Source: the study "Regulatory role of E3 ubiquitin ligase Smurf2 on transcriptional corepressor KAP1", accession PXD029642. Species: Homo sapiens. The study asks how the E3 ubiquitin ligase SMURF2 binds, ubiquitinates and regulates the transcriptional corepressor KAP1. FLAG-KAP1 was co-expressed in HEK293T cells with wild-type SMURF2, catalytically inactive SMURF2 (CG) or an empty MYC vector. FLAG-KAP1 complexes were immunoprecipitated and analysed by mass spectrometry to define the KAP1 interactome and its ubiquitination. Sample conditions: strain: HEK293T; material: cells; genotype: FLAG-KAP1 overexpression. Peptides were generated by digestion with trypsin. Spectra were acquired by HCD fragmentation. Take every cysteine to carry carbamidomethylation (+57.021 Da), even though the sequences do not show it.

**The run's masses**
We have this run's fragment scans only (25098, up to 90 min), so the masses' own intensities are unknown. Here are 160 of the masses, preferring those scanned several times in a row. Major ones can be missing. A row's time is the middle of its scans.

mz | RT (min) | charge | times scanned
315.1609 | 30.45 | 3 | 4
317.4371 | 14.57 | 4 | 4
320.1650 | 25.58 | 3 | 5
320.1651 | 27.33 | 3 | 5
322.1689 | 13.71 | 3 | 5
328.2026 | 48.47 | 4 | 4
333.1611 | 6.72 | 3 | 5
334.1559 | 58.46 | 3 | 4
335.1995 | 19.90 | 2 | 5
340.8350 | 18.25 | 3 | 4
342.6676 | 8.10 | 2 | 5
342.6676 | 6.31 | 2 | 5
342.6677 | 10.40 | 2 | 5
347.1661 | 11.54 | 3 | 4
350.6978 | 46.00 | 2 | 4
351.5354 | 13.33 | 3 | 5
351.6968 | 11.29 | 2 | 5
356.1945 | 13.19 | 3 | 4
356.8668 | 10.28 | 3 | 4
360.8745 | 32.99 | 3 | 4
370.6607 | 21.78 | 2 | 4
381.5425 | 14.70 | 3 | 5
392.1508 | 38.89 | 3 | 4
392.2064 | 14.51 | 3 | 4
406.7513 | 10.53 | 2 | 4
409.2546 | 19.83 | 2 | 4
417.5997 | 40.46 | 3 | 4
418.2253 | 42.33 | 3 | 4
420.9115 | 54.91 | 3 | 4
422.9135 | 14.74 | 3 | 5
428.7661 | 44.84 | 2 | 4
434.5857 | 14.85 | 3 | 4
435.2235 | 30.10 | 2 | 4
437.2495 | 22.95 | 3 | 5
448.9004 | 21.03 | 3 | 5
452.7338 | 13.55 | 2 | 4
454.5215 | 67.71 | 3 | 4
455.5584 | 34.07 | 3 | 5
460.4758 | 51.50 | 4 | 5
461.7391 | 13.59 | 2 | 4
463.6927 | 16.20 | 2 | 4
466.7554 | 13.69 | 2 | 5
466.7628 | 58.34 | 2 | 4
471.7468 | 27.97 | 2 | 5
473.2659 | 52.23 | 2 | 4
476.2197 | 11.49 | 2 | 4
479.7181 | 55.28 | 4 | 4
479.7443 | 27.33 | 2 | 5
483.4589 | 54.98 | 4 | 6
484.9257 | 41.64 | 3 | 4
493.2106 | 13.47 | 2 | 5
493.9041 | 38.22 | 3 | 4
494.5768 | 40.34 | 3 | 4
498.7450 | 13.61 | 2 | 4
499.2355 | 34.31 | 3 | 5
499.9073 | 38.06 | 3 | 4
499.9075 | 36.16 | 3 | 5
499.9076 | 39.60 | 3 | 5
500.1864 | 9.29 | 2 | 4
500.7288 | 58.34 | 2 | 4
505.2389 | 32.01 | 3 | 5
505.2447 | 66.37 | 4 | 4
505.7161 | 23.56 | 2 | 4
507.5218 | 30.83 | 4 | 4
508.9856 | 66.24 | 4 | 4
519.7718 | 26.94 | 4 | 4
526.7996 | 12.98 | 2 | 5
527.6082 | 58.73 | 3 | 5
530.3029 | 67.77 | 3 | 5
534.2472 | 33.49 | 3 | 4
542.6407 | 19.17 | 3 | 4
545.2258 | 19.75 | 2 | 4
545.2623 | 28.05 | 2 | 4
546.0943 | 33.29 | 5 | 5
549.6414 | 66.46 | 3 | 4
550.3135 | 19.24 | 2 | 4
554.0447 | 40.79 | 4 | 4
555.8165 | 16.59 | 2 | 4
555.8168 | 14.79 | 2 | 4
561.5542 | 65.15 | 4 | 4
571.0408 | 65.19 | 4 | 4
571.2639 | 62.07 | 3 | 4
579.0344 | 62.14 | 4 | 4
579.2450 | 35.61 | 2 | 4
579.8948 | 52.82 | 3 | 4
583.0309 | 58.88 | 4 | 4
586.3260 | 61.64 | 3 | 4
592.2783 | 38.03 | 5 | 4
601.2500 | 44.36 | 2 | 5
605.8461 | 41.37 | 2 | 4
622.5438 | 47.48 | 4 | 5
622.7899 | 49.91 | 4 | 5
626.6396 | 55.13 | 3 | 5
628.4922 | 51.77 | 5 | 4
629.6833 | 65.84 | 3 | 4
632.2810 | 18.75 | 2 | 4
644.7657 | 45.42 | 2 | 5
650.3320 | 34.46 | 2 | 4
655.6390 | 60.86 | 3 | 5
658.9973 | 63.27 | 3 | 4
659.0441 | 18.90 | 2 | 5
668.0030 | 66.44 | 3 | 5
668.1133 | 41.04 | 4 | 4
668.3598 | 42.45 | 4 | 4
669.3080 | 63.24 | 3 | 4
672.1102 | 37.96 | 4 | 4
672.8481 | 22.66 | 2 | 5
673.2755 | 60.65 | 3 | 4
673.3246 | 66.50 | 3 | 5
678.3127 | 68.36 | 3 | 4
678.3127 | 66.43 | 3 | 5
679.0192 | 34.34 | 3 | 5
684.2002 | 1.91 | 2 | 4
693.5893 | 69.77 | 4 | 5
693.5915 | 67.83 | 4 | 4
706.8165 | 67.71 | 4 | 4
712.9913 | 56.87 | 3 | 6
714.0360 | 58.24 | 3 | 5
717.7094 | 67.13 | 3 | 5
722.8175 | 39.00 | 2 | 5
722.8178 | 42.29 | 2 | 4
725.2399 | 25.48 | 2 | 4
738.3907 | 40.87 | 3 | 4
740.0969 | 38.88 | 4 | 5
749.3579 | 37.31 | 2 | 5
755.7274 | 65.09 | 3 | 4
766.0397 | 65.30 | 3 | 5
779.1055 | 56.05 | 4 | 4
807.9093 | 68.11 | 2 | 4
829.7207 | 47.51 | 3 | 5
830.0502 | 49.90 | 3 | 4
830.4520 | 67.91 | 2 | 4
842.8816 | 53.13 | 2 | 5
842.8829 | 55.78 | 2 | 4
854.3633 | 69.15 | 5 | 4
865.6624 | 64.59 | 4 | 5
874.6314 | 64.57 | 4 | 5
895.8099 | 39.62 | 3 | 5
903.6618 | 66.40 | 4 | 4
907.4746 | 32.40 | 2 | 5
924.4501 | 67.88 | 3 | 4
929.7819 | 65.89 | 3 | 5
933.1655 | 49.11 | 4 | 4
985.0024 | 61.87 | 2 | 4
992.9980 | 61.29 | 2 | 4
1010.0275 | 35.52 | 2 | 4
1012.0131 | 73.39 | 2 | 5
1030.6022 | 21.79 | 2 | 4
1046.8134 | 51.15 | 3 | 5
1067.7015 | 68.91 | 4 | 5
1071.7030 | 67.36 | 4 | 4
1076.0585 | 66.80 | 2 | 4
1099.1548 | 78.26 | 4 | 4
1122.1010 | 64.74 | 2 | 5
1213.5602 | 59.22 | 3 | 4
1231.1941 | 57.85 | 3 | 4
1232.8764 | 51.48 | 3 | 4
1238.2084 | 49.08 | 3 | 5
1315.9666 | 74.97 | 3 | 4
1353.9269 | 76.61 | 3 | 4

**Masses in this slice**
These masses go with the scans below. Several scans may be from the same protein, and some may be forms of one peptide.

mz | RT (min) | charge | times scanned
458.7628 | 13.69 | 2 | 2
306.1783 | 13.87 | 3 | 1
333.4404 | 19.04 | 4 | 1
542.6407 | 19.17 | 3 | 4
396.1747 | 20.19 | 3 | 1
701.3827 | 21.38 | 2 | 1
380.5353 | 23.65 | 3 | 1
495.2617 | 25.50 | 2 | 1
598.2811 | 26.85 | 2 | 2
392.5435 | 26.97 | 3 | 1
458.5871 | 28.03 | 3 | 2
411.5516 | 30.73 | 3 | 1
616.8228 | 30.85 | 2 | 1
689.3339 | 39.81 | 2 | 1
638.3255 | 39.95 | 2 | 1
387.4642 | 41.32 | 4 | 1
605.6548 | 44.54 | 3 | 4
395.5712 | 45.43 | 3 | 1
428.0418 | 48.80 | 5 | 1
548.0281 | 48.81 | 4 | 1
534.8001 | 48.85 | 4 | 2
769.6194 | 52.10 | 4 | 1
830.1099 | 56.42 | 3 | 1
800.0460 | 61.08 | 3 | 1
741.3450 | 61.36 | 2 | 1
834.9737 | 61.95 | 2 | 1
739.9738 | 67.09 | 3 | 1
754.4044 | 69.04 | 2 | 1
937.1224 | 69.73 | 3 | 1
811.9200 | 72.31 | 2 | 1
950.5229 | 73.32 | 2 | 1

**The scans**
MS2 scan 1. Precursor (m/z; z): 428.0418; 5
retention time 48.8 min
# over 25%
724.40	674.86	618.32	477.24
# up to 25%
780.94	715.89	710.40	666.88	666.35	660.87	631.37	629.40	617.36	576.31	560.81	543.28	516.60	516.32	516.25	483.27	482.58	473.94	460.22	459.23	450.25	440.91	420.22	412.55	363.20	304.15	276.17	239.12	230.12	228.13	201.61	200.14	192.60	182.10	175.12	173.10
Top candidate: DAKLDKAQIHDLVLVGGSTR
Reliability: 0.99
Protein: Heat shock 70 kDa protein 1A (HSPA1A, P0DMV8)
Ion assignments: 477.24 (y5) | 724.40 (b13^2) | 674.86 (b12^2) | 618.32 (b11^2) | 420.22 (y4) | 363.20 (y3) | 450.25 (b12^3) | 412.55 (b11^3) | 459.23 (y5-H2O) | 230.12 (y5-H2O^2) | 276.17 (y2) | 175.12 (y1) | 780.94 (b14^2) | 483.27 (b13^3) | 201.61 (y4-H2O^2) | 576.31 (y6) | 200.14 (int(AK)) | 560.81 (b10^2) | 666.35 (b12-NH3^2) | 182.10 (y3^2) | 173.10 (y3-H2O^2) | 715.89 (b13-NH3^2) | 239.12 (y5^2) | 543.28 (b5)

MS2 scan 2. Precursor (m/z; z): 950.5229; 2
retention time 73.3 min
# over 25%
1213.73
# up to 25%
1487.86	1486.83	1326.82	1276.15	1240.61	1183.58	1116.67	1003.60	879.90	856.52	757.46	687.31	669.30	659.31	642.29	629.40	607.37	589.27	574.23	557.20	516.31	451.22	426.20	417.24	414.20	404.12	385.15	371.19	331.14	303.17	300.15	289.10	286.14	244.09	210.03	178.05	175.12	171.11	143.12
Top candidate: GIDQCIPLFVQLVLER
Reliability: 0.99
Protein: Importin-8 (IPO8, O15397)
Ion assignments: 1213.73 (y10) | 1326.82 (y11) | 574.23 (b5) | 1486.83 (y12) | 244.09 (int(DQ)) | 417.24 (y3) | 757.46 (y6) | 404.12 (int(DQC)) | 856.52 (y7) | 687.31 (b6) | 1003.60 (y8) | 659.31 (a6) | 143.12 (a2) | 557.20 (b5-NH3) | 414.20 (b4) | 175.12 (y1) | 286.14 (b3) | 171.11 (b2) | 669.30 (b6-H2O) | 607.37 (y10^2) | 516.31 (y4) | 1116.67 (y9) | 629.40 (y5) | 289.10 (int(QC))

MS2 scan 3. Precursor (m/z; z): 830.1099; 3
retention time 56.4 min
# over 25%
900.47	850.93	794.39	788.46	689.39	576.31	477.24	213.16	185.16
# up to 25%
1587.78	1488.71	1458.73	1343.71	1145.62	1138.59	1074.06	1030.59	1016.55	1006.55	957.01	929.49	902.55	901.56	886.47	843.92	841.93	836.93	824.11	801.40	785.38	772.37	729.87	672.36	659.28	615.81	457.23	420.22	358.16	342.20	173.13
Top candidate: VLEDSDLKKSDIDEIVLVGGSTR
Reliability: 0.99
Protein: Endoplasmic reticulum chaperone BiP (HSPA5, P11021)
Ion assignments: 477.24 (y5) | 689.39 (y7) | 576.31 (y6) | 788.46 (y8) | 185.16 (a2) | 213.16 (b2) | 900.47 (b8) | 850.93 (b15^2) | 794.39 (b14^2) | 1138.59 (y21^2) | 420.22 (y4) | 957.01 (b17^2) | 729.87 (b13^2) | 1030.59 (y10) | 1145.62 (y11) | 1074.06 (y20^2) | 457.23 (b4) | 785.38 (b14-H2O^2) | 1587.78 (b14) | 342.20 (b3) | 358.16 (int(LED)) | 672.36 (b12^2) | 659.28 (b6) | 1343.71 (b12) | 841.93 (b15-H2O^2) | 1006.55 (b18^2) | 772.37 (b7) | 1458.73 (b13) | 615.81 (b11^2) | 1016.55 (y19^2) | 824.11 (parent-H2O^3)

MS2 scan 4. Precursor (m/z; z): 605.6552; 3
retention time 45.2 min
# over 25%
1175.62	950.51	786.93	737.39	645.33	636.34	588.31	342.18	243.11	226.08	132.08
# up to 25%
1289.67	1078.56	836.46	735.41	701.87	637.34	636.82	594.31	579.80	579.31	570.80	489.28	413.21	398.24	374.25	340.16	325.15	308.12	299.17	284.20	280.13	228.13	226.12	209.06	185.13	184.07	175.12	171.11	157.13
Top candidate: NQVALNPQNTVFDAKR
Reliability: 0.99
Protein: Heat shock 70 kDa protein 1A (HSPA1A, P0DMV8)
Ion assignments: 588.31 (y10^2) | 243.11 (b2) | 1175.62 (y10) | 950.51 (y8) | 226.08 (b2-NH3) | 636.34 (y5) | 645.33 (y11^2) | 737.39 (b7) | 342.18 (b3) | 786.93 (y14^2) | 836.46 (y7) | 735.41 (y6) | 226.12 (int(PQ)) | 701.87 (y12^2) | 374.25 (y3) | 413.21 (b4) | 579.80 (y10-NH3^2) | 175.12 (y1) | 325.15 (b3-NH3) | 299.17 (int(QVA)) | 636.82 (y11-NH3^2) | 228.13 (int(QV)) | 340.16 (int(NPQ)) | 398.24 (int(VALN)) | 171.11 (int(VA)) | 489.28 (y4) | 185.13 (int(AL)) | 579.31 (y10-H2O^2) | 1078.56 (y9) | 284.20 (int(VAL)) | 157.13 (int(AL-CO))

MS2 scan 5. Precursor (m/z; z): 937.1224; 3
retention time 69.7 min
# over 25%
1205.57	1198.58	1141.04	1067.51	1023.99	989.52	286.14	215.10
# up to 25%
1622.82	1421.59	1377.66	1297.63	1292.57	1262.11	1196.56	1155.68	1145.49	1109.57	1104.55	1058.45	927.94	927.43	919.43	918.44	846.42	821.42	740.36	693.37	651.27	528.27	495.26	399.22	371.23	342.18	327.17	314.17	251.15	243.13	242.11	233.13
Top candidate: DVAIEFSPEEWKCLDPAQQNLYR via the M+1 peak
Reliability: 0.90
Protein: Zinc finger protein 732 (ZNF732, B4DXR9) (or a close relative)
Ion assignments: 286.14 (b3) | 989.52 (y8) | 1205.57 (y19^2) | 215.10 (b2) | 1141.04 (y18^2) | 1023.99 (y16^2) | 1067.51 (y17^2) | 1262.11 (y20^2) | 1104.55 (y9) | 1297.63 (y21^2) | 399.22 (b4) | 1377.66 (y11) | 495.26 (y8^2) | 528.27 (b5) | 1196.56 (y19-H2O^2) | 314.17 (int(AIE)) | 243.13 (int(IE)) | 821.42 (y6) | 846.42 (y13^2) | 371.23 (a4) | 693.37 (y5)

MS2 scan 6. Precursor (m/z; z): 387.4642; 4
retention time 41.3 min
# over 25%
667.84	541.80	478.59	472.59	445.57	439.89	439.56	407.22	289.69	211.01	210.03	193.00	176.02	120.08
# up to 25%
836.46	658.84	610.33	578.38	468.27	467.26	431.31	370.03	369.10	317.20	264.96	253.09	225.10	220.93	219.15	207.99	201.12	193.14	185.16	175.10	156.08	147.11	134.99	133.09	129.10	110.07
Top candidate: LVN(+0.98)HFVEEFKRK
Reliability: 0.98
Protein: Heat shock 70 kDa protein 1A (HSPA1A, P0DMV8)
Ion assignments: 478.59 (y11^3) | 445.57 (y10^3) | 541.80 (y8^2) | 407.22 (y9^3) | 667.84 (y10^2) | 289.69 (y4^2) | 120.08 (imm(F)) | 185.16 (a2) | 610.33 (y9^2) | 129.10 (y1-H2O) | 225.10 (int(N(+0.98)H-CO)) | 468.27 (y7^2) | 253.09 (int(N(+0.98)H)) | 836.46 (y6) | 110.07 (imm(H)) | 147.11 (y1) | 431.31 (y3) | 578.38 (y4) | 658.84 (y10-H2O^2)

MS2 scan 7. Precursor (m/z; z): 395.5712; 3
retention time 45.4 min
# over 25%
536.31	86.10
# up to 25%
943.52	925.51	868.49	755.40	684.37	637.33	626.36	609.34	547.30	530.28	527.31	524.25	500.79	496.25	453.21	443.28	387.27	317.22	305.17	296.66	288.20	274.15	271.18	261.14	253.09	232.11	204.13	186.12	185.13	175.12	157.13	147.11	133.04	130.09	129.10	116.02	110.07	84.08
Top candidate: IADRLGLELGK
Reliability: 0.99
Protein: Ribose-phosphate pyrophosphokinase 1 (PRPS1, P60891) (or a close relative)
Ion assignments: 86.10 (imm(L/I)) | 536.31 (y10^2) | 500.79 (y9^2) | 204.13 (y2) | 305.17 (b6-NH3^2) | 129.10 (y1-H2O) | 317.22 (y3) | 157.13 (a2) | 868.49 (b8) | 147.11 (y1) | 443.28 (y8^2) | 84.08 (imm(K-NH3)) | 130.09 (y1-NH3) | 186.12 (y2-H2O) | 626.36 (b6) | 185.13 (b2) | 609.34 (b6-NH3) | 527.31 (y10-H2O^2)

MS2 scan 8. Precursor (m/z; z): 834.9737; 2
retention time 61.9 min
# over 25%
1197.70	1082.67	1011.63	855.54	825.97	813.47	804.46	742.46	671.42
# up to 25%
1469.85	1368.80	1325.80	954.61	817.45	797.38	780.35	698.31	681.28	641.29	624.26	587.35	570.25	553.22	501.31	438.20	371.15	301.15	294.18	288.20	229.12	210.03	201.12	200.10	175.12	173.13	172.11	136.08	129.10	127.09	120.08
Top candidate: QATK(+43.01)DAGVIAGLNVLR
Reliability: 0.90
Protein: Heat shock 70 kDa protein 1A (HSPA1A, P0DMV8) (or a close relative)
Ion assignments: 855.54 (y8) | 825.97 (parent-H2O^2) | 1011.63 (y10) | 1197.70 (y12) | 742.46 (y7) | 1082.67 (y11) | 671.42 (y6) | 954.61 (y9) | 175.12 (y1) | 200.10 (b2) | 501.31 (y4) | 698.31 (b7-NH3) | 797.38 (b8-NH3) | 301.15 (b3) | 288.20 (y2) | 1368.80 (y13) | 641.29 (b6-NH3) | 1469.85 (y14) | 570.25 (b5-NH3) | 172.11 (a2)

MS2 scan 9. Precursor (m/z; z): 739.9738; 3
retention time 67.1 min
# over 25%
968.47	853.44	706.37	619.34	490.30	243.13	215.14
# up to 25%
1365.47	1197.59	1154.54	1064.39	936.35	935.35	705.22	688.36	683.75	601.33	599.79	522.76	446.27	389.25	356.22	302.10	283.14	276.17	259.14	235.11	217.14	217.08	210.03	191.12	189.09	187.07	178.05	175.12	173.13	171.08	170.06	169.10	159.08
Top candidate: IEIESFYEGEDFSETLTR with an iron(III) ion in place of three protons (+52.911 Da); the site is not settled
Reliability: 0.90
Protein: Endoplasmic reticulum chaperone BiP (HSPA5, P11021)
Ion assignments: 706.37 (y6) | 243.13 (b2) | 215.14 (a2) | 490.30 (y4) | 619.34 (y5) | 853.44 (y7) | 968.47 (y8) | 175.12 (y1) | 389.25 (y3) | 276.17 (y2) | 235.11 (int(SF)) | 1365.47 (b11) | 688.36 (y6-H2O) | 356.22 (b3) | 159.08 (int(GE-CO)) | 259.14 (y2-NH3) | 601.33 (y5-H2O) | 187.07 (int(GE)) | 302.10 (int(GED)) | 217.08 (int(ES)) | 189.09 (int(ES-CO))

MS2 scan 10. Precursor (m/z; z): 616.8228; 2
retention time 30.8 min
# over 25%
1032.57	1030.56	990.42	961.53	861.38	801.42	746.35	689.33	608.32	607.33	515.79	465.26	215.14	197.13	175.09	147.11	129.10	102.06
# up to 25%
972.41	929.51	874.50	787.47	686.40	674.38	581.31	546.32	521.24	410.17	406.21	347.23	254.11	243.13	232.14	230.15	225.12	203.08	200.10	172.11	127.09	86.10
Top candidate: AMTKDNNLLGR
Reliability: 0.99
Protein: Heat shock 70 kDa protein 1A (HSPA1A, P0DMV8) (or a close relative)
Ion assignments: 515.79 (y9^2) | 801.42 (y7) | 1030.56 (y9) | 175.09 (a2) | 465.26 (y8^2) | 608.32 (parent-NH3^2) | 929.51 (y8) | 203.08 (b2) | 581.31 (y10^2) | 686.40 (y6) | 86.10 (imm(L/I)) | 232.14 (y2)
Likely also present: QAASSLQQASLK (2+, m/z 616.34): 147.11 (y1) | 200.10 (b2) | 347.23 (y3) | 546.32 (y5) | 674.38 (y6) | 787.47 (y7) | 874.50 (y8) | 961.53 (y9) | 1032.57 (y10)

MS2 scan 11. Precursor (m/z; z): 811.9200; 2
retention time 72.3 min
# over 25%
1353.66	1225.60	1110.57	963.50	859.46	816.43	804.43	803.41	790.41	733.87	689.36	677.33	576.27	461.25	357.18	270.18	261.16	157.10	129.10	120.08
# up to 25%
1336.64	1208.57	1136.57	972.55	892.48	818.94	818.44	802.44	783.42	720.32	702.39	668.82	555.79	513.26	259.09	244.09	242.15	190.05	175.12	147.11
Top candidate: (+43.01)-LLQDFFNGRDLNK
Reliability: 0.85
Also possible: none of these (0.15)
Protein: Heat shock 70 kDa protein 1A (HSPA1A, P0DMV8)
Ion assignments: 803.41 (parent-NH3^2) | 129.10 (a1) | 733.87 (y12^2) | 1225.60 (y10) | 157.10 (b1) | 963.50 (y8) | 120.08 (imm(F)) | 1110.57 (y9) | 270.18 (b2) | 1353.66 (y11) | 677.33 (y11^2) | 816.43 (y7) | 357.18 (int(LQD)) | 261.16 (y2) | 147.11 (y1) | 555.79 (y9^2) | 242.15 (int(LQ)) | 668.82 (y11-NH3^2) | 1208.57 (y10-NH3) | 702.39 (y6) | 244.09 (int(QD))

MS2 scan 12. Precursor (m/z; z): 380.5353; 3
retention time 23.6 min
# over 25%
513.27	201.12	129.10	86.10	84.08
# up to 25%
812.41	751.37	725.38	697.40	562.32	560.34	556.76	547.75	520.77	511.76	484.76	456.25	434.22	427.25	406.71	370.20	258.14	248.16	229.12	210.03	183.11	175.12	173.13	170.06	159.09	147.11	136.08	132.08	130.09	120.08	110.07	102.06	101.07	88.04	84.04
Top candidate: VQ(+0.98)VSYKGETK
Reliability: 0.99
Protein: Heat shock 70 kDa protein 1A (HSPA1A, P0DMV8)
Ion assignments: 129.10 (y1-H2O) | 201.12 (a2) | 84.08 (imm(K-NH3)) | 147.11 (y1) | 812.41 (y7) | 511.76 (y9-H2O^2) | 84.04 (imm(E-H2O)) | 248.16 (y2) | 229.12 (b2) | 456.25 (y8^2) | 406.71 (y7^2) | 102.06 (imm(E)) | 130.09 (y1-NH3) | 136.08 (imm(Y)) | 434.22 (y4) | 520.77 (y9^2) | 562.32 (y5) | 725.38 (y6)

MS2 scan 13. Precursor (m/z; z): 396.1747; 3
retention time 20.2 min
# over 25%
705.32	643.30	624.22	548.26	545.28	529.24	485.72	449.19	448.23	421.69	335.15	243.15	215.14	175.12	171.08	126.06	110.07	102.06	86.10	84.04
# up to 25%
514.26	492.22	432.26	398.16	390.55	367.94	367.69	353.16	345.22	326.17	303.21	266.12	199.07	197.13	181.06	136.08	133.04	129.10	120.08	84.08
Top candidate: ESGAHCPLCR
Reliability: 0.99
Protein: E3 ubiquitin-protein ligase RNF138 (RNF138, Q8WVD3)
Ion assignments: 335.15 (y2) | 545.28 (y4) | 86.10 (imm(L/I)) | 485.72 (y8^2) | 84.04 (imm(E-H2O)) | 624.22 (b6-H2O) | 102.06 (a1) | 421.69 (y6^2) | 110.07 (imm(H)) | 705.32 (y5) | 175.12 (y1) | 529.24 (y9^2) | 448.23 (y3) | 199.07 (b2-H2O) | 266.12 (int(GAH)) | 353.16 (y5^2) | 133.04 (imm(C(cam)))

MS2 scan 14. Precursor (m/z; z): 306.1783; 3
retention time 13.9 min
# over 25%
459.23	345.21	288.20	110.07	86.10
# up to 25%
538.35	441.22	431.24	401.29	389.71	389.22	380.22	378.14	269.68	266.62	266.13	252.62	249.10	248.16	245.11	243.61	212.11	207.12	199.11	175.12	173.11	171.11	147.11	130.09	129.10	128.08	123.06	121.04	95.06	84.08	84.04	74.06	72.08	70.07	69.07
Top candidate: RNSTIPTK
Reliability: 0.98
Protein: Heat shock 70 kDa protein 1A (HSPA1A, P0DMV8) (or a close relative)
Ion assignments: 86.10 (imm(L/I)) | 345.21 (y3) | 459.23 (b4) | 70.07 (imm(P)) | 147.11 (y1) | 441.22 (b4-H2O) | 248.16 (y2) | 74.06 (y1^2) | 129.10 (y1-H2O) | 431.24 (a4) | 84.08 (imm(K-NH3)) | 173.11 (y3^2) | 199.11 (int(PT)) | 171.11 (int(PT-CO)) | 130.09 (y1-NH3)

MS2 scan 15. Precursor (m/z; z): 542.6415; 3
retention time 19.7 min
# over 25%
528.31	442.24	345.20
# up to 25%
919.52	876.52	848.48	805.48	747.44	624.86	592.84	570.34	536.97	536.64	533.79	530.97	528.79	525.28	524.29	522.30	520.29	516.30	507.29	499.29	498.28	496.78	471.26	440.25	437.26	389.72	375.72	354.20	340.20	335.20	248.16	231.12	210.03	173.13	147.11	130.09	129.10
Top candidate: unknown

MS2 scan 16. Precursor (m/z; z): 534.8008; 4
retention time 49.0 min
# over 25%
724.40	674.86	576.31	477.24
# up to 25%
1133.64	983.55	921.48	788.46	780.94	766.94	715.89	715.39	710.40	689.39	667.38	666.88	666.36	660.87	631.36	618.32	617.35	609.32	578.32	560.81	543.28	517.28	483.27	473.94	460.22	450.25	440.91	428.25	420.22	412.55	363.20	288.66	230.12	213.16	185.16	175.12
Same neutral mass as scan 1, at another charge and at about the same time. The peaks in common include scan 1's b13^2, b13^3, b14^2, y1, y3, y4, y5 and y6.
Top candidate: DAKLDKAQIHDLVLVGGSTR
Reliability: 0.99
Protein: Heat shock 70 kDa protein 1A (HSPA1A, P0DMV8)
Ion assignments: 477.24 (y5) | 724.40 (b13^2) | 674.86 (b12^2) | 576.31 (y6) | 618.32 (b11^2) | 780.94 (b14^2) | 689.39 (y7) | 420.22 (y4) | 450.25 (b12^3) | 412.55 (b11^3) | 185.16 (int(LV-CO)) | 288.66 (y6^2) | 213.16 (int(LV)) | 483.27 (b13^3) | 428.25 (b4) | 560.81 (b10^2) | 363.20 (y3) | 175.12 (y1) | 715.89 (b13-NH3^2) | 543.28 (b5) | 230.12 (y5-H2O^2) | 460.22 (y5-NH3) | 666.36 (b12-NH3^2) | 609.32 (b11-H2O^2) | 715.39 (b13-H2O^2) | 788.46 (y8) | 983.55 (b9)

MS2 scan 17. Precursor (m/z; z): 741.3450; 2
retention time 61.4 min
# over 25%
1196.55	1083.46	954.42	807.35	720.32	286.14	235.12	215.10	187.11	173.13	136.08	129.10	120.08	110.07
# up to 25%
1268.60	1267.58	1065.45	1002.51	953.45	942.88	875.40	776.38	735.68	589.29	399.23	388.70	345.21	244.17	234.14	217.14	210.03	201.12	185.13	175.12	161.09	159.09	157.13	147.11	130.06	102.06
Top candidate: DVAIEFSPEEW(+31.99)K
Reliability: 0.85
Also possible: none of these (0.15)
Protein: Zinc finger protein 732 (ZNF732, B4DXR9) (or a close relative)
Ion assignments: 286.14 (b3) | 1083.46 (y8) | 120.08 (imm(F)) | 215.10 (b2) | 954.42 (y7) | 720.32 (y5) | 129.10 (y1-H2O) | 187.11 (a2) | 807.35 (y6) | 1196.55 (y9) | 157.13 (int(AI-CO)) | 1267.58 (y10) | 159.09 (imm(W)) | 185.13 (int(AI)) | 399.23 (b4) | 1065.45 (y8-H2O) | 147.11 (y1) | 102.06 (imm(E))

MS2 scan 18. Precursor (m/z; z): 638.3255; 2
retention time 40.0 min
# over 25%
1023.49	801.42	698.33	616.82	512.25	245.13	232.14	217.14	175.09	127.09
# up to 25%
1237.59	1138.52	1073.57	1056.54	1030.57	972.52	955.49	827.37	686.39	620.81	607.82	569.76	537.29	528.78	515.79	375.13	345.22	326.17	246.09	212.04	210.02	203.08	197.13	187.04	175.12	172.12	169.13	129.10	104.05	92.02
Relative to scan 10, the neutral mass is about 43.01 Da heavier. Shared peaks include scan 10's b2, y2, y6 and y7. Moved by the same mass, divided by the ion's charge: scan 10's y8 to 972.52, y9 to 1073.57, y9^2 to 537.29.
Top candidate: AMTK(+43.01)DNNLLGR
Reliability: 0.90
Protein: Heat shock 70 kDa protein 1A (HSPA1A, P0DMV8) (or a close relative)
Ion assignments: 801.42 (y7) | 232.14 (y2) | 175.09 (a2) | 104.05 (imm(M)) | 1056.54 (y9-NH3) | 203.08 (b2) | 345.22 (y3) | 686.39 (y6) | 1073.57 (y9) | 537.29 (y9^2) | 955.49 (y8-NH3) | 972.52 (y8) | 528.78 (y9-NH3^2) | 175.12 (y1)

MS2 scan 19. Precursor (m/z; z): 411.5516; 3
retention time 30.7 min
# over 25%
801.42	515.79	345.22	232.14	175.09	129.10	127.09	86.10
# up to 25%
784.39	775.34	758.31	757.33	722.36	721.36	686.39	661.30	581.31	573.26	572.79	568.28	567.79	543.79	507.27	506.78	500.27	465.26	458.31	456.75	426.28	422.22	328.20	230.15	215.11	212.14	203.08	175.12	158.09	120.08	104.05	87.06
The same neutral mass as scan 10, in a different charge state and at about the same time. The peaks in common include scan 10's b2, y2, y6, y7, y8^2, y9^2 and y10^2.
Top candidate: AMTKDNNLLGR
Reliability: 0.99
Protein: Heat shock 70 kDa protein 1A (HSPA1A, P0DMV8) (or a close relative)
Ion assignments: 345.22 (y3) | 86.10 (imm(L/I)) | 175.09 (a2) | 515.79 (y9^2) | 232.14 (y2) | 801.42 (y7) | 775.34 (b7) | 458.31 (y4) | 175.12 (y1) | 465.26 (y8^2) | 203.08 (b2) | 507.27 (y9-NH3^2) | 230.15 (int(TK)) | 581.31 (y10^2) | 686.39 (y6) | 784.39 (y7-NH3) | 87.06 (imm(N)) | 104.05 (imm(M)) | 758.31 (b7-NH3) | 572.79 (y10-NH3^2) | 661.30 (b6) | 215.11 (y2-NH3) | 456.75 (y8-NH3^2) | 158.09 (y1-NH3) | 212.14 (int(TK-H2O)) | 506.78 (y9-H2O^2) | 328.20 (y3-NH3) | 757.33 (b7-H2O)

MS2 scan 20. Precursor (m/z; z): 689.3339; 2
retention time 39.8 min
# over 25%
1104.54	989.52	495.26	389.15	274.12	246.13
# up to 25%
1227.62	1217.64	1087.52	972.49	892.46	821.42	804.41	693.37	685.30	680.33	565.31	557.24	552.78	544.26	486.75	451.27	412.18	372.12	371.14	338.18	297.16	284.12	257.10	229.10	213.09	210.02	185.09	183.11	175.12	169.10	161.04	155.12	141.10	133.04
Top candidate: CLDPAQQNLYR
Reliability: 0.99
Protein: Zinc finger protein 732 (ZNF732, B4DXR9) (or a close relative)
Ion assignments: 989.52 (y8) | 246.13 (a2) | 1104.54 (y9) | 389.15 (b3) | 495.26 (y8^2) | 274.12 (b2) | 133.04 (a1) | 821.42 (y6) | 693.37 (y5) | 892.46 (y7) | 565.31 (y4) | 552.78 (y9^2) | 338.18 (y2) | 972.49 (y8-NH3) | 371.14 (b3-H2O) | 175.12 (y1) | 680.33 (parent-H2O^2) | 1087.52 (y9-NH3) | 297.16 (int(PAQ)) | 451.27 (y3) | 169.10 (int(PA)) | 804.41 (y6-NH3) | 557.24 (b5) | 486.75 (y8-NH3^2) | 685.30 (b6) | 284.12 (int(DPA)) | 1217.64 (y10) | 213.09 (int(DP)) | 544.26 (y9-NH3^2) | 412.18 (int(DPAQ)) | 185.09 (int(DP-CO)) | 141.10 (int(PA-CO))

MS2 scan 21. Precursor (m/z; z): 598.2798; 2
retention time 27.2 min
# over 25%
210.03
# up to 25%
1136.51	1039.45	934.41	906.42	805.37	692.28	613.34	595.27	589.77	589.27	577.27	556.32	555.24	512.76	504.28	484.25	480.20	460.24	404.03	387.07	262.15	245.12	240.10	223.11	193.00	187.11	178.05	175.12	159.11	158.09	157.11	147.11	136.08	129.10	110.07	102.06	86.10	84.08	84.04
Top candidate: RYCPDLESR
Reliability: 0.99
Protein: Zinc finger protein 14 homolog (ZFP14, Q9HCL3)
Ion assignments: 589.77 (parent-NH3^2) | 262.15 (y2) | 934.41 (b7) | 692.28 (b5) | 504.28 (y4) | 86.10 (imm(L/I)) | 175.12 (y1) | 589.27 (parent-H2O^2) | 245.12 (y2-NH3) | 906.42 (a7) | 157.11 (y1-H2O) | 102.06 (imm(E)) | 805.37 (b6) | 480.20 (b3) | 1039.45 (y8) | 158.09 (y1-NH3) | 84.04 (imm(E-H2O)) | 136.08 (imm(Y))

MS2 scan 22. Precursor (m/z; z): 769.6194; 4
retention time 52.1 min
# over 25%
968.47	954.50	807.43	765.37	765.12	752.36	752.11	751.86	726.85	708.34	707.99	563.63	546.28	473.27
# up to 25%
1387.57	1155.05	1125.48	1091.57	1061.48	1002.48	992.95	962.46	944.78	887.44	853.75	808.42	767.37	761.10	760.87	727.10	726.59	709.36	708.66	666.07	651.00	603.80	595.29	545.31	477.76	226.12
Top candidate: ATAGDTHLGGEDFDNRLVN(+0.98)HFVEEFKR
Reliability: 0.80
Also possible: ATAGDTHLGGEDFDN(+0.98)RLVNHFVEEFKR (0.10)
Protein: Heat shock 70 kDa protein 1A (HSPA1A, P0DMV8)
Ion assignments for the leading candidate: 765.37 (parent-NH3^4) | 765.12 (parent-H2O^4) | 968.47 (y25^3) | 807.43 (y6) | 707.99 (b20^3) | 954.50 (y7) | 726.85 (y25^4 iso1) | 752.11 (y26^4 iso1) | 563.63 (y13^3) | 752.36 (y26^4 iso2) | 546.28 (y8^2) | 751.86 (y26^4) | 727.10 (y25^4 iso2) | 944.78 (y24^3) | 992.95 (b19^2) | 726.59 (y25^4) | 1061.48 (b20^2) | 1091.57 (y8) | 477.76 (y7^2) | 651.00 (y15^3) | 767.37 (b8) | 853.75 (y21^3) | 1155.05 (y19^2) | 226.12 (b3-H2O) | 603.80 (y9^2) | 595.29 (y9-NH3^2) | 1125.48 (b12) | 887.44 (y22^3) | 1387.57 (b14)

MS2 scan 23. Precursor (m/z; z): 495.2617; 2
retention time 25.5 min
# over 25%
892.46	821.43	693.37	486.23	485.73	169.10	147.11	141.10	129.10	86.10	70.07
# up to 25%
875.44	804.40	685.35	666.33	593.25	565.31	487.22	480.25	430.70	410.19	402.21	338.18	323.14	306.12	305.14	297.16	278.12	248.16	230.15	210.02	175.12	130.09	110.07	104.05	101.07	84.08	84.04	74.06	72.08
Compared with scan 20, the neutral mass is about 388.14 Da lighter. Recurring here: scan 20's y1, y2, y4, y5, y6 and y7. Shifted by that mass: scan 20's b5 to 169.10 (b2 here), b6 to 297.16 (b3 here).
Top candidate: PAQQNLYR
Reliability: 0.99
Protein: Zinc finger protein 732 (ZNF732, B4DXR9) (or a close relative)
Ion assignments: 70.07 (imm(P)) | 892.46 (y7) | 821.43 (y6) | 141.10 (a2) | 169.10 (b2) | 693.37 (y5) | 86.10 (imm(L/I)) | 565.31 (y4) | 101.07 (imm(Q)) | 297.16 (b3) | 175.12 (y1) | 338.18 (y2) | 804.40 (y6-NH3) | 84.04 (imm(Q-NH3)) | 875.44 (y7-NH3)

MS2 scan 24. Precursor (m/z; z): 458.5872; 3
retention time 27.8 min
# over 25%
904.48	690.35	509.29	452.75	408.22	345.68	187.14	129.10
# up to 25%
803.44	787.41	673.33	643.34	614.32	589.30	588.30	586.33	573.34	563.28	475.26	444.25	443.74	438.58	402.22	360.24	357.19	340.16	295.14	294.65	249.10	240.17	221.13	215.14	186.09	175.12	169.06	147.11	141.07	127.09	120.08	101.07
Top candidate: ANK(+43.01)ITITNDKGR
Reliability: 0.90
Protein: Heat shock 70 kDa protein 1A (HSPA1A, P0DMV8) (or a close relative)
Ion assignments: 452.75 (y8^2) | 690.35 (y6) | 509.29 (y9^2) | 187.14 (int(IT-CO)) | 904.48 (y8) | 345.68 (y6^2) | 586.33 (y10-NH3^2) | 186.09 (b2) | 402.22 (y7^2) | 589.30 (y5) | 215.14 (int(IT)) | 803.44 (y7) | 169.06 (b2-NH3) | 360.24 (y3) | 357.19 (b3) | 340.16 (b3-NH3) | 175.12 (y1) | 443.74 (y8-H2O^2) | 475.26 (y4) | 673.33 (y6-NH3) | 643.34 (y11-NH3^2)

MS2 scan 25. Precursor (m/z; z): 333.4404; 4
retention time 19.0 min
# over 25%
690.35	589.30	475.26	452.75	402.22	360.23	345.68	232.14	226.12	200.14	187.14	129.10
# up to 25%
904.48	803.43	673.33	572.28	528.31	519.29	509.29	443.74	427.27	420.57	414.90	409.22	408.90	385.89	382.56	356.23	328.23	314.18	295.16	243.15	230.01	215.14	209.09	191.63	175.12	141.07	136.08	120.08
Compared with scan 24, this peptide measures about 43.01 Da lighter. Shared peaks include that scan's y5, y6, y6^2, y7, y7^2, y8, y8^2 and y9^2. Moved by the same mass: that scan's b3 to 314.18.
Top candidate: ANKITITNDKGR
Reliability: 0.99
Protein: Heat shock 70 kDa protein 1A (HSPA1A, P0DMV8) (or a close relative)
Ion assignments: 345.68 (y6^2) | 690.35 (y6) | 187.14 (int(IT-CO)) | 452.75 (y8^2) | 402.22 (y7^2) | 589.30 (y5) | 360.23 (y3) | 475.26 (y4) | 232.14 (y2) | 509.29 (y9^2) | 215.14 (int(IT)) | 295.16 (y5^2) | 420.57 (y11^3) | 243.15 (int(NK)) | 572.28 (y5-NH3) | 803.43 (y7) | 427.27 (b4) | 175.12 (y1) | 382.56 (y10^3) | 673.33 (y6-NH3) | 443.74 (y8-H2O^2) | 904.48 (y8) | 528.31 (b5) | 314.18 (b3) | 356.23 (int(NKI))

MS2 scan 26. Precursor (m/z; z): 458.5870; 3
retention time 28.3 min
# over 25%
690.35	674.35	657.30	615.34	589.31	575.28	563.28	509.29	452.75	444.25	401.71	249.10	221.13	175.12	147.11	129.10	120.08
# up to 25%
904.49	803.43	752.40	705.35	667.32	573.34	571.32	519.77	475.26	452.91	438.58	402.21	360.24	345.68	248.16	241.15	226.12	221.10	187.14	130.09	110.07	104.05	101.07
Same precursor as scan 24 and at about the same time. A modification may sit on another residue here, which would move the fragments between the two sites. The peaks in common include scan 24's y4, y5, y6, y6^2, y7, y8, y8^2 and y9^2.
Top candidate: (+43.01)-ANKITITNDKGR
Reliability: 0.80
Also possible: none of these (0.20)
Protein: Heat shock 70 kDa protein 1A (HSPA1A, P0DMV8) (or a close relative), if the peptide is right
Ion assignments: 175.12 (y1) | 690.35 (y6) | 452.75 (y8^2) | 509.29 (y9^2) | 589.31 (y5) | 345.68 (y6^2) | 452.91 (parent-NH3^3) | 904.49 (y8) | 573.34 (y10^2) | 360.24 (y3) | 475.26 (y4) | 571.32 (b5) | 803.43 (y7)

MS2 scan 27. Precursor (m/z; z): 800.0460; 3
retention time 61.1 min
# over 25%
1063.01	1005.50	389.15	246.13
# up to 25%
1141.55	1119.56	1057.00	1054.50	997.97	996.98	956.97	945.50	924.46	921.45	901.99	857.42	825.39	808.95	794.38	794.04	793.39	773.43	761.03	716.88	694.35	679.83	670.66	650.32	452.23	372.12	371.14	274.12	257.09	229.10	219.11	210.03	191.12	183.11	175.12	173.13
Against scan 20, this peptide measures about 1020.46 Da heavier. Recurring here: that scan's b2, b3 and y1. Shifted by that mass, divided by the ion's charge: scan 20's y8^2 to 1005.50 (y16^2 here), y9^2 to 1063.01 (y17^2 here).
Top candidate: CLDPAQQNLYRDVMLENYR
Reliability: 0.99
Protein: Zinc finger protein 732 (ZNF732, B4DXR9) (or a close relative)
Ion assignments: 1005.50 (y16^2) | 246.13 (a2) | 1063.01 (y17^2) | 389.15 (b3) | 274.12 (b2) | 921.45 (y14^2) | 670.66 (y16^3) | 857.42 (y13^2) | 956.97 (y15^2) | 794.38 (parent-NH3^3) | 793.39 (y12^2) | 996.98 (y16-NH3^2) | 825.39 (y6) | 371.14 (b3-H2O) | 1054.50 (y17-NH3^2) | 1119.56 (y18^2) | 794.04 (parent-H2O^3) | 175.12 (y1) | 694.35 (y5) | 679.83 (y10^2) | 452.23 (y3) | 924.46 (y7)

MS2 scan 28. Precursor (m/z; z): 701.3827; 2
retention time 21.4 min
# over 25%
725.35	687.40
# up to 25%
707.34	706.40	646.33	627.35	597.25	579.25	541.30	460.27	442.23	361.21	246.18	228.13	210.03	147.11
Top candidate: not identified

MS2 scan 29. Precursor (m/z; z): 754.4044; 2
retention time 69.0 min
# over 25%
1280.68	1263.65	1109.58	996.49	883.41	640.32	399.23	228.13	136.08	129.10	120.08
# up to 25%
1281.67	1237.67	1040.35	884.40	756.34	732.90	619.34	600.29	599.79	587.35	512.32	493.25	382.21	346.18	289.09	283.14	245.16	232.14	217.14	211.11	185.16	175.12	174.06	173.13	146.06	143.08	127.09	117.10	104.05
Top candidate: VQK(+43.01)LLQDFFNGR
Reliability: 0.90
Protein: Heat shock 70 kDa protein 1A (HSPA1A, P0DMV8)
Ion assignments: 996.49 (y8) | 1109.58 (y9) | 883.41 (y7) | 120.08 (imm(F)) | 399.23 (b3) | 228.13 (b2) | 640.32 (y5) | 1280.68 (y10) | 1263.65 (y10-NH3) | 382.21 (b3-NH3) | 493.25 (y4) | 232.14 (y2) | 512.32 (b4) | 211.11 (b2-NH3) | 346.18 (y3) | 175.12 (y1)

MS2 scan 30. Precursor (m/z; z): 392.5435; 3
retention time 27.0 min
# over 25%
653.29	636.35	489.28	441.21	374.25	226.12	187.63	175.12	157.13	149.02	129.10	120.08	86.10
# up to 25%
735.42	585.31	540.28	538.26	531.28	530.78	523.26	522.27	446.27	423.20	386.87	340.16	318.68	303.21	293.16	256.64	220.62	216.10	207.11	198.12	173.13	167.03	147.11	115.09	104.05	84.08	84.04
Relative to scan 4, the neutral mass is about 639.34 Da lighter. The peaks in common include that scan's y1, y3, y4, y5 and y6.
Top candidate: PQNTVFDAKR
Reliability: 0.99
Protein: Heat shock 70 kDa protein 1A (HSPA1A, P0DMV8) (or a close relative)
Ion assignments: 636.35 (y5) | 120.08 (imm(F)) | 489.28 (y4) | 441.21 (b4) | 374.25 (y3) | 187.63 (y3^2) | 175.12 (y1) | 226.12 (b2) | 318.68 (y5^2) | 423.20 (b4-H2O) | 531.28 (y9-NH3^2) | 340.16 (b3) | 84.08 (imm(K-NH3)) | 522.27 (b5-H2O) | 530.78 (y9-H2O^2) | 540.28 (b5) | 84.04 (imm(Q-NH3)) | 735.42 (y6) | 386.87 (parent-NH3^3) | 303.21 (y2) | 198.12 (a2) | 216.10 (int(NT)) | 523.26 (b5-NH3)

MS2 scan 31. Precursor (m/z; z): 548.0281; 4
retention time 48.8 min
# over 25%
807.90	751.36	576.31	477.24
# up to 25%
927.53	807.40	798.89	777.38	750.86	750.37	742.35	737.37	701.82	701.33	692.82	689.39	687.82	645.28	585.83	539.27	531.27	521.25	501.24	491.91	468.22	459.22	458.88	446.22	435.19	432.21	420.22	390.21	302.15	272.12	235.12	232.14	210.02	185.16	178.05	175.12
Top candidate: DAKLDKAQIHDLVLVGGSTR with an iron(III) ion in place of three protons (+52.911 Da); the site is not settled
Reliability: 0.40
Also possible: none of these (0.60)
Protein: Heat shock 70 kDa protein 1A (HSPA1A, P0DMV8), if the peptide is right
Ion assignments: 477.24 (y5) | 751.36 (y14-NH3^2) | 576.31 (y6) | 420.22 (y4) | 750.86 (b13^2) | 175.12 (y1) | 689.39 (y7) | 742.35 (b13-NH3^2) | 807.40 (b14^2) | 701.33 (b12^2)

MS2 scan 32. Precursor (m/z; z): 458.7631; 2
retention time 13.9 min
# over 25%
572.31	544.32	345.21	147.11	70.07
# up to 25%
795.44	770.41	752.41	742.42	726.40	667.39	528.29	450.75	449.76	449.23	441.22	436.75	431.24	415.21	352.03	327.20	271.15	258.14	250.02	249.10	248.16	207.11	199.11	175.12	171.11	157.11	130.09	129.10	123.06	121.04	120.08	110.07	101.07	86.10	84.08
Same neutral mass as scan 14, at another charge and at about the same time. The peaks in common include scan 14's y1, y2 and y3.
Top candidate: RNSTIPTK
Reliability: 0.98
Protein: Heat shock 70 kDa protein 1A (HSPA1A, P0DMV8) (or a close relative)
Ion assignments: 572.31 (b5) | 345.21 (y3) | 147.11 (y1) | 70.07 (imm(P)) | 544.32 (a5) | 129.10 (y1-H2O) | 86.10 (imm(L/I)) | 770.41 (b7) | 449.76 (parent-H2O^2) | 84.08 (imm(K-NH3)) | 130.09 (y1-NH3) | 199.11 (int(PT)) | 248.16 (y2) | 327.20 (y3-H2O) | 742.42 (a7) | 441.22 (b4-H2O) | 171.11 (int(PT-CO)) | 752.41 (b7-H2O) | 271.15 (b2)

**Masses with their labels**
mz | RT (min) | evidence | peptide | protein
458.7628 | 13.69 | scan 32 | RNSTIPTK | HSPA1A (or a close relative)
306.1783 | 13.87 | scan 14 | RNSTIPTK | HSPA1A (or a close relative)
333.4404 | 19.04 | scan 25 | ANKITITNDKGR | HSPA1A (or a close relative)
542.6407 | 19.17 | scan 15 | not assigned | -
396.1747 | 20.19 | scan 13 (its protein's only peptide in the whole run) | ESGAHCPLCR | RNF138 (rests on one peptide)
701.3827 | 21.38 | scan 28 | not assigned | -
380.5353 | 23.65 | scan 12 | VQ(+0.98)VSYKGETK | HSPA1A
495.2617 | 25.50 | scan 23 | PAQQNLYR | ZNF732 (or a close relative)
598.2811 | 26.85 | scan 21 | RYCPDLESR | ZFP14
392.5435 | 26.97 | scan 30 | PQNTVFDAKR | HSPA1A (or a close relative)
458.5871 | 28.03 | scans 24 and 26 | ANK(+43.01)ITITNDKGR | HSPA1A (or a close relative)
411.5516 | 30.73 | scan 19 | AMTKDNNLLGR | HSPA1A (or a close relative)
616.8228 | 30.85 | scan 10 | AMTKDNNLLGR | HSPA1A (or a close relative)
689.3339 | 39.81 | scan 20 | CLDPAQQNLYR | ZNF732 (or a close relative)
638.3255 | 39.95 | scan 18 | AMTK(+43.01)DNNLLGR | HSPA1A (or a close relative)
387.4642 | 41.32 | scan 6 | LVN(+0.98)HFVEEFKRK | HSPA1A
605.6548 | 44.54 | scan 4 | NQVALNPQNTVFDAKR | HSPA1A
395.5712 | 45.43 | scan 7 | IADRLGLELGK | PRPS1 (or a close relative)
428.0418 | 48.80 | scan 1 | DAKLDKAQIHDLVLVGGSTR | HSPA1A
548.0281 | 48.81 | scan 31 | DAKLDKAQIHDLVLVGGSTR, carrying an iron(III) ion in place of three protons (+52.911 Da) at an undetermined site (only a guess) | HSPA1A, if the peptide is right
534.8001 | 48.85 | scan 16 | DAKLDKAQIHDLVLVGGSTR | HSPA1A
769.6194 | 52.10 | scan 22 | ATAGDTHLGGEDFDNRLVN(+0.98)HFVEEFKR (site uncertain) | HSPA1A
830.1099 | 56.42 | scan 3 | VLEDSDLKKSDIDEIVLVGGSTR | HSPA5
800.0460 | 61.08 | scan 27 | CLDPAQQNLYRDVMLENYR | ZNF732 (or a close relative)
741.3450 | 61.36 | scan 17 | DVAIEFSPEEW(+31.99)K | ZNF732 (or a close relative)
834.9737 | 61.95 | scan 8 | QATK(+43.01)DAGVIAGLNVLR | HSPA1A (or a close relative)
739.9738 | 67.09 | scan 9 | IEIESFYEGEDFSETLTR, carrying an iron(III) ion in place of three protons (+52.911 Da) at an undetermined site | HSPA5
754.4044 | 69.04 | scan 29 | VQK(+43.01)LLQDFFNGR | HSPA1A
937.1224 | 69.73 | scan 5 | DVAIEFSPEEWKCLDPAQQNLYR via the M+1 peak | ZNF732 (or a close relative)
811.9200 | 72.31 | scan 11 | (+43.01)-LLQDFFNGRDLNK | HSPA1A
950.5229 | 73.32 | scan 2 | GIDQCIPLFVQLVLER | IPO8

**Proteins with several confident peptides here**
- Scans 1, 4, 6, 8, 10, 11, 12, 14, 16, 18, 19, 22, 24, 25, 29, 30 and 32: 12 peptides of Heat shock 70 kDa protein 1A (HSPA1A, P0DMV8). These scans cover residues 57-72, 103-112, 156-171, 221-248, 323-342, 346-361, 416-423, 448-458 and 498-509 of its 641 residues. 5 of the peptides could also come from a close relative. Scans 26 and 31 may belong here too.
- Scans 3 and 9: 2 peptides of Endoplasmic reticulum chaperone BiP (HSPA5, P11021). These scans cover residues 307-324 and 345-367 of its 654 residues.
- Scans 5, 17, 20, 23 and 27: 5 peptides of Zinc finger protein 732 (ZNF732, B4DXR9). These scans cover residues 8-38 of its 585 residues. Each could also come from a close relative.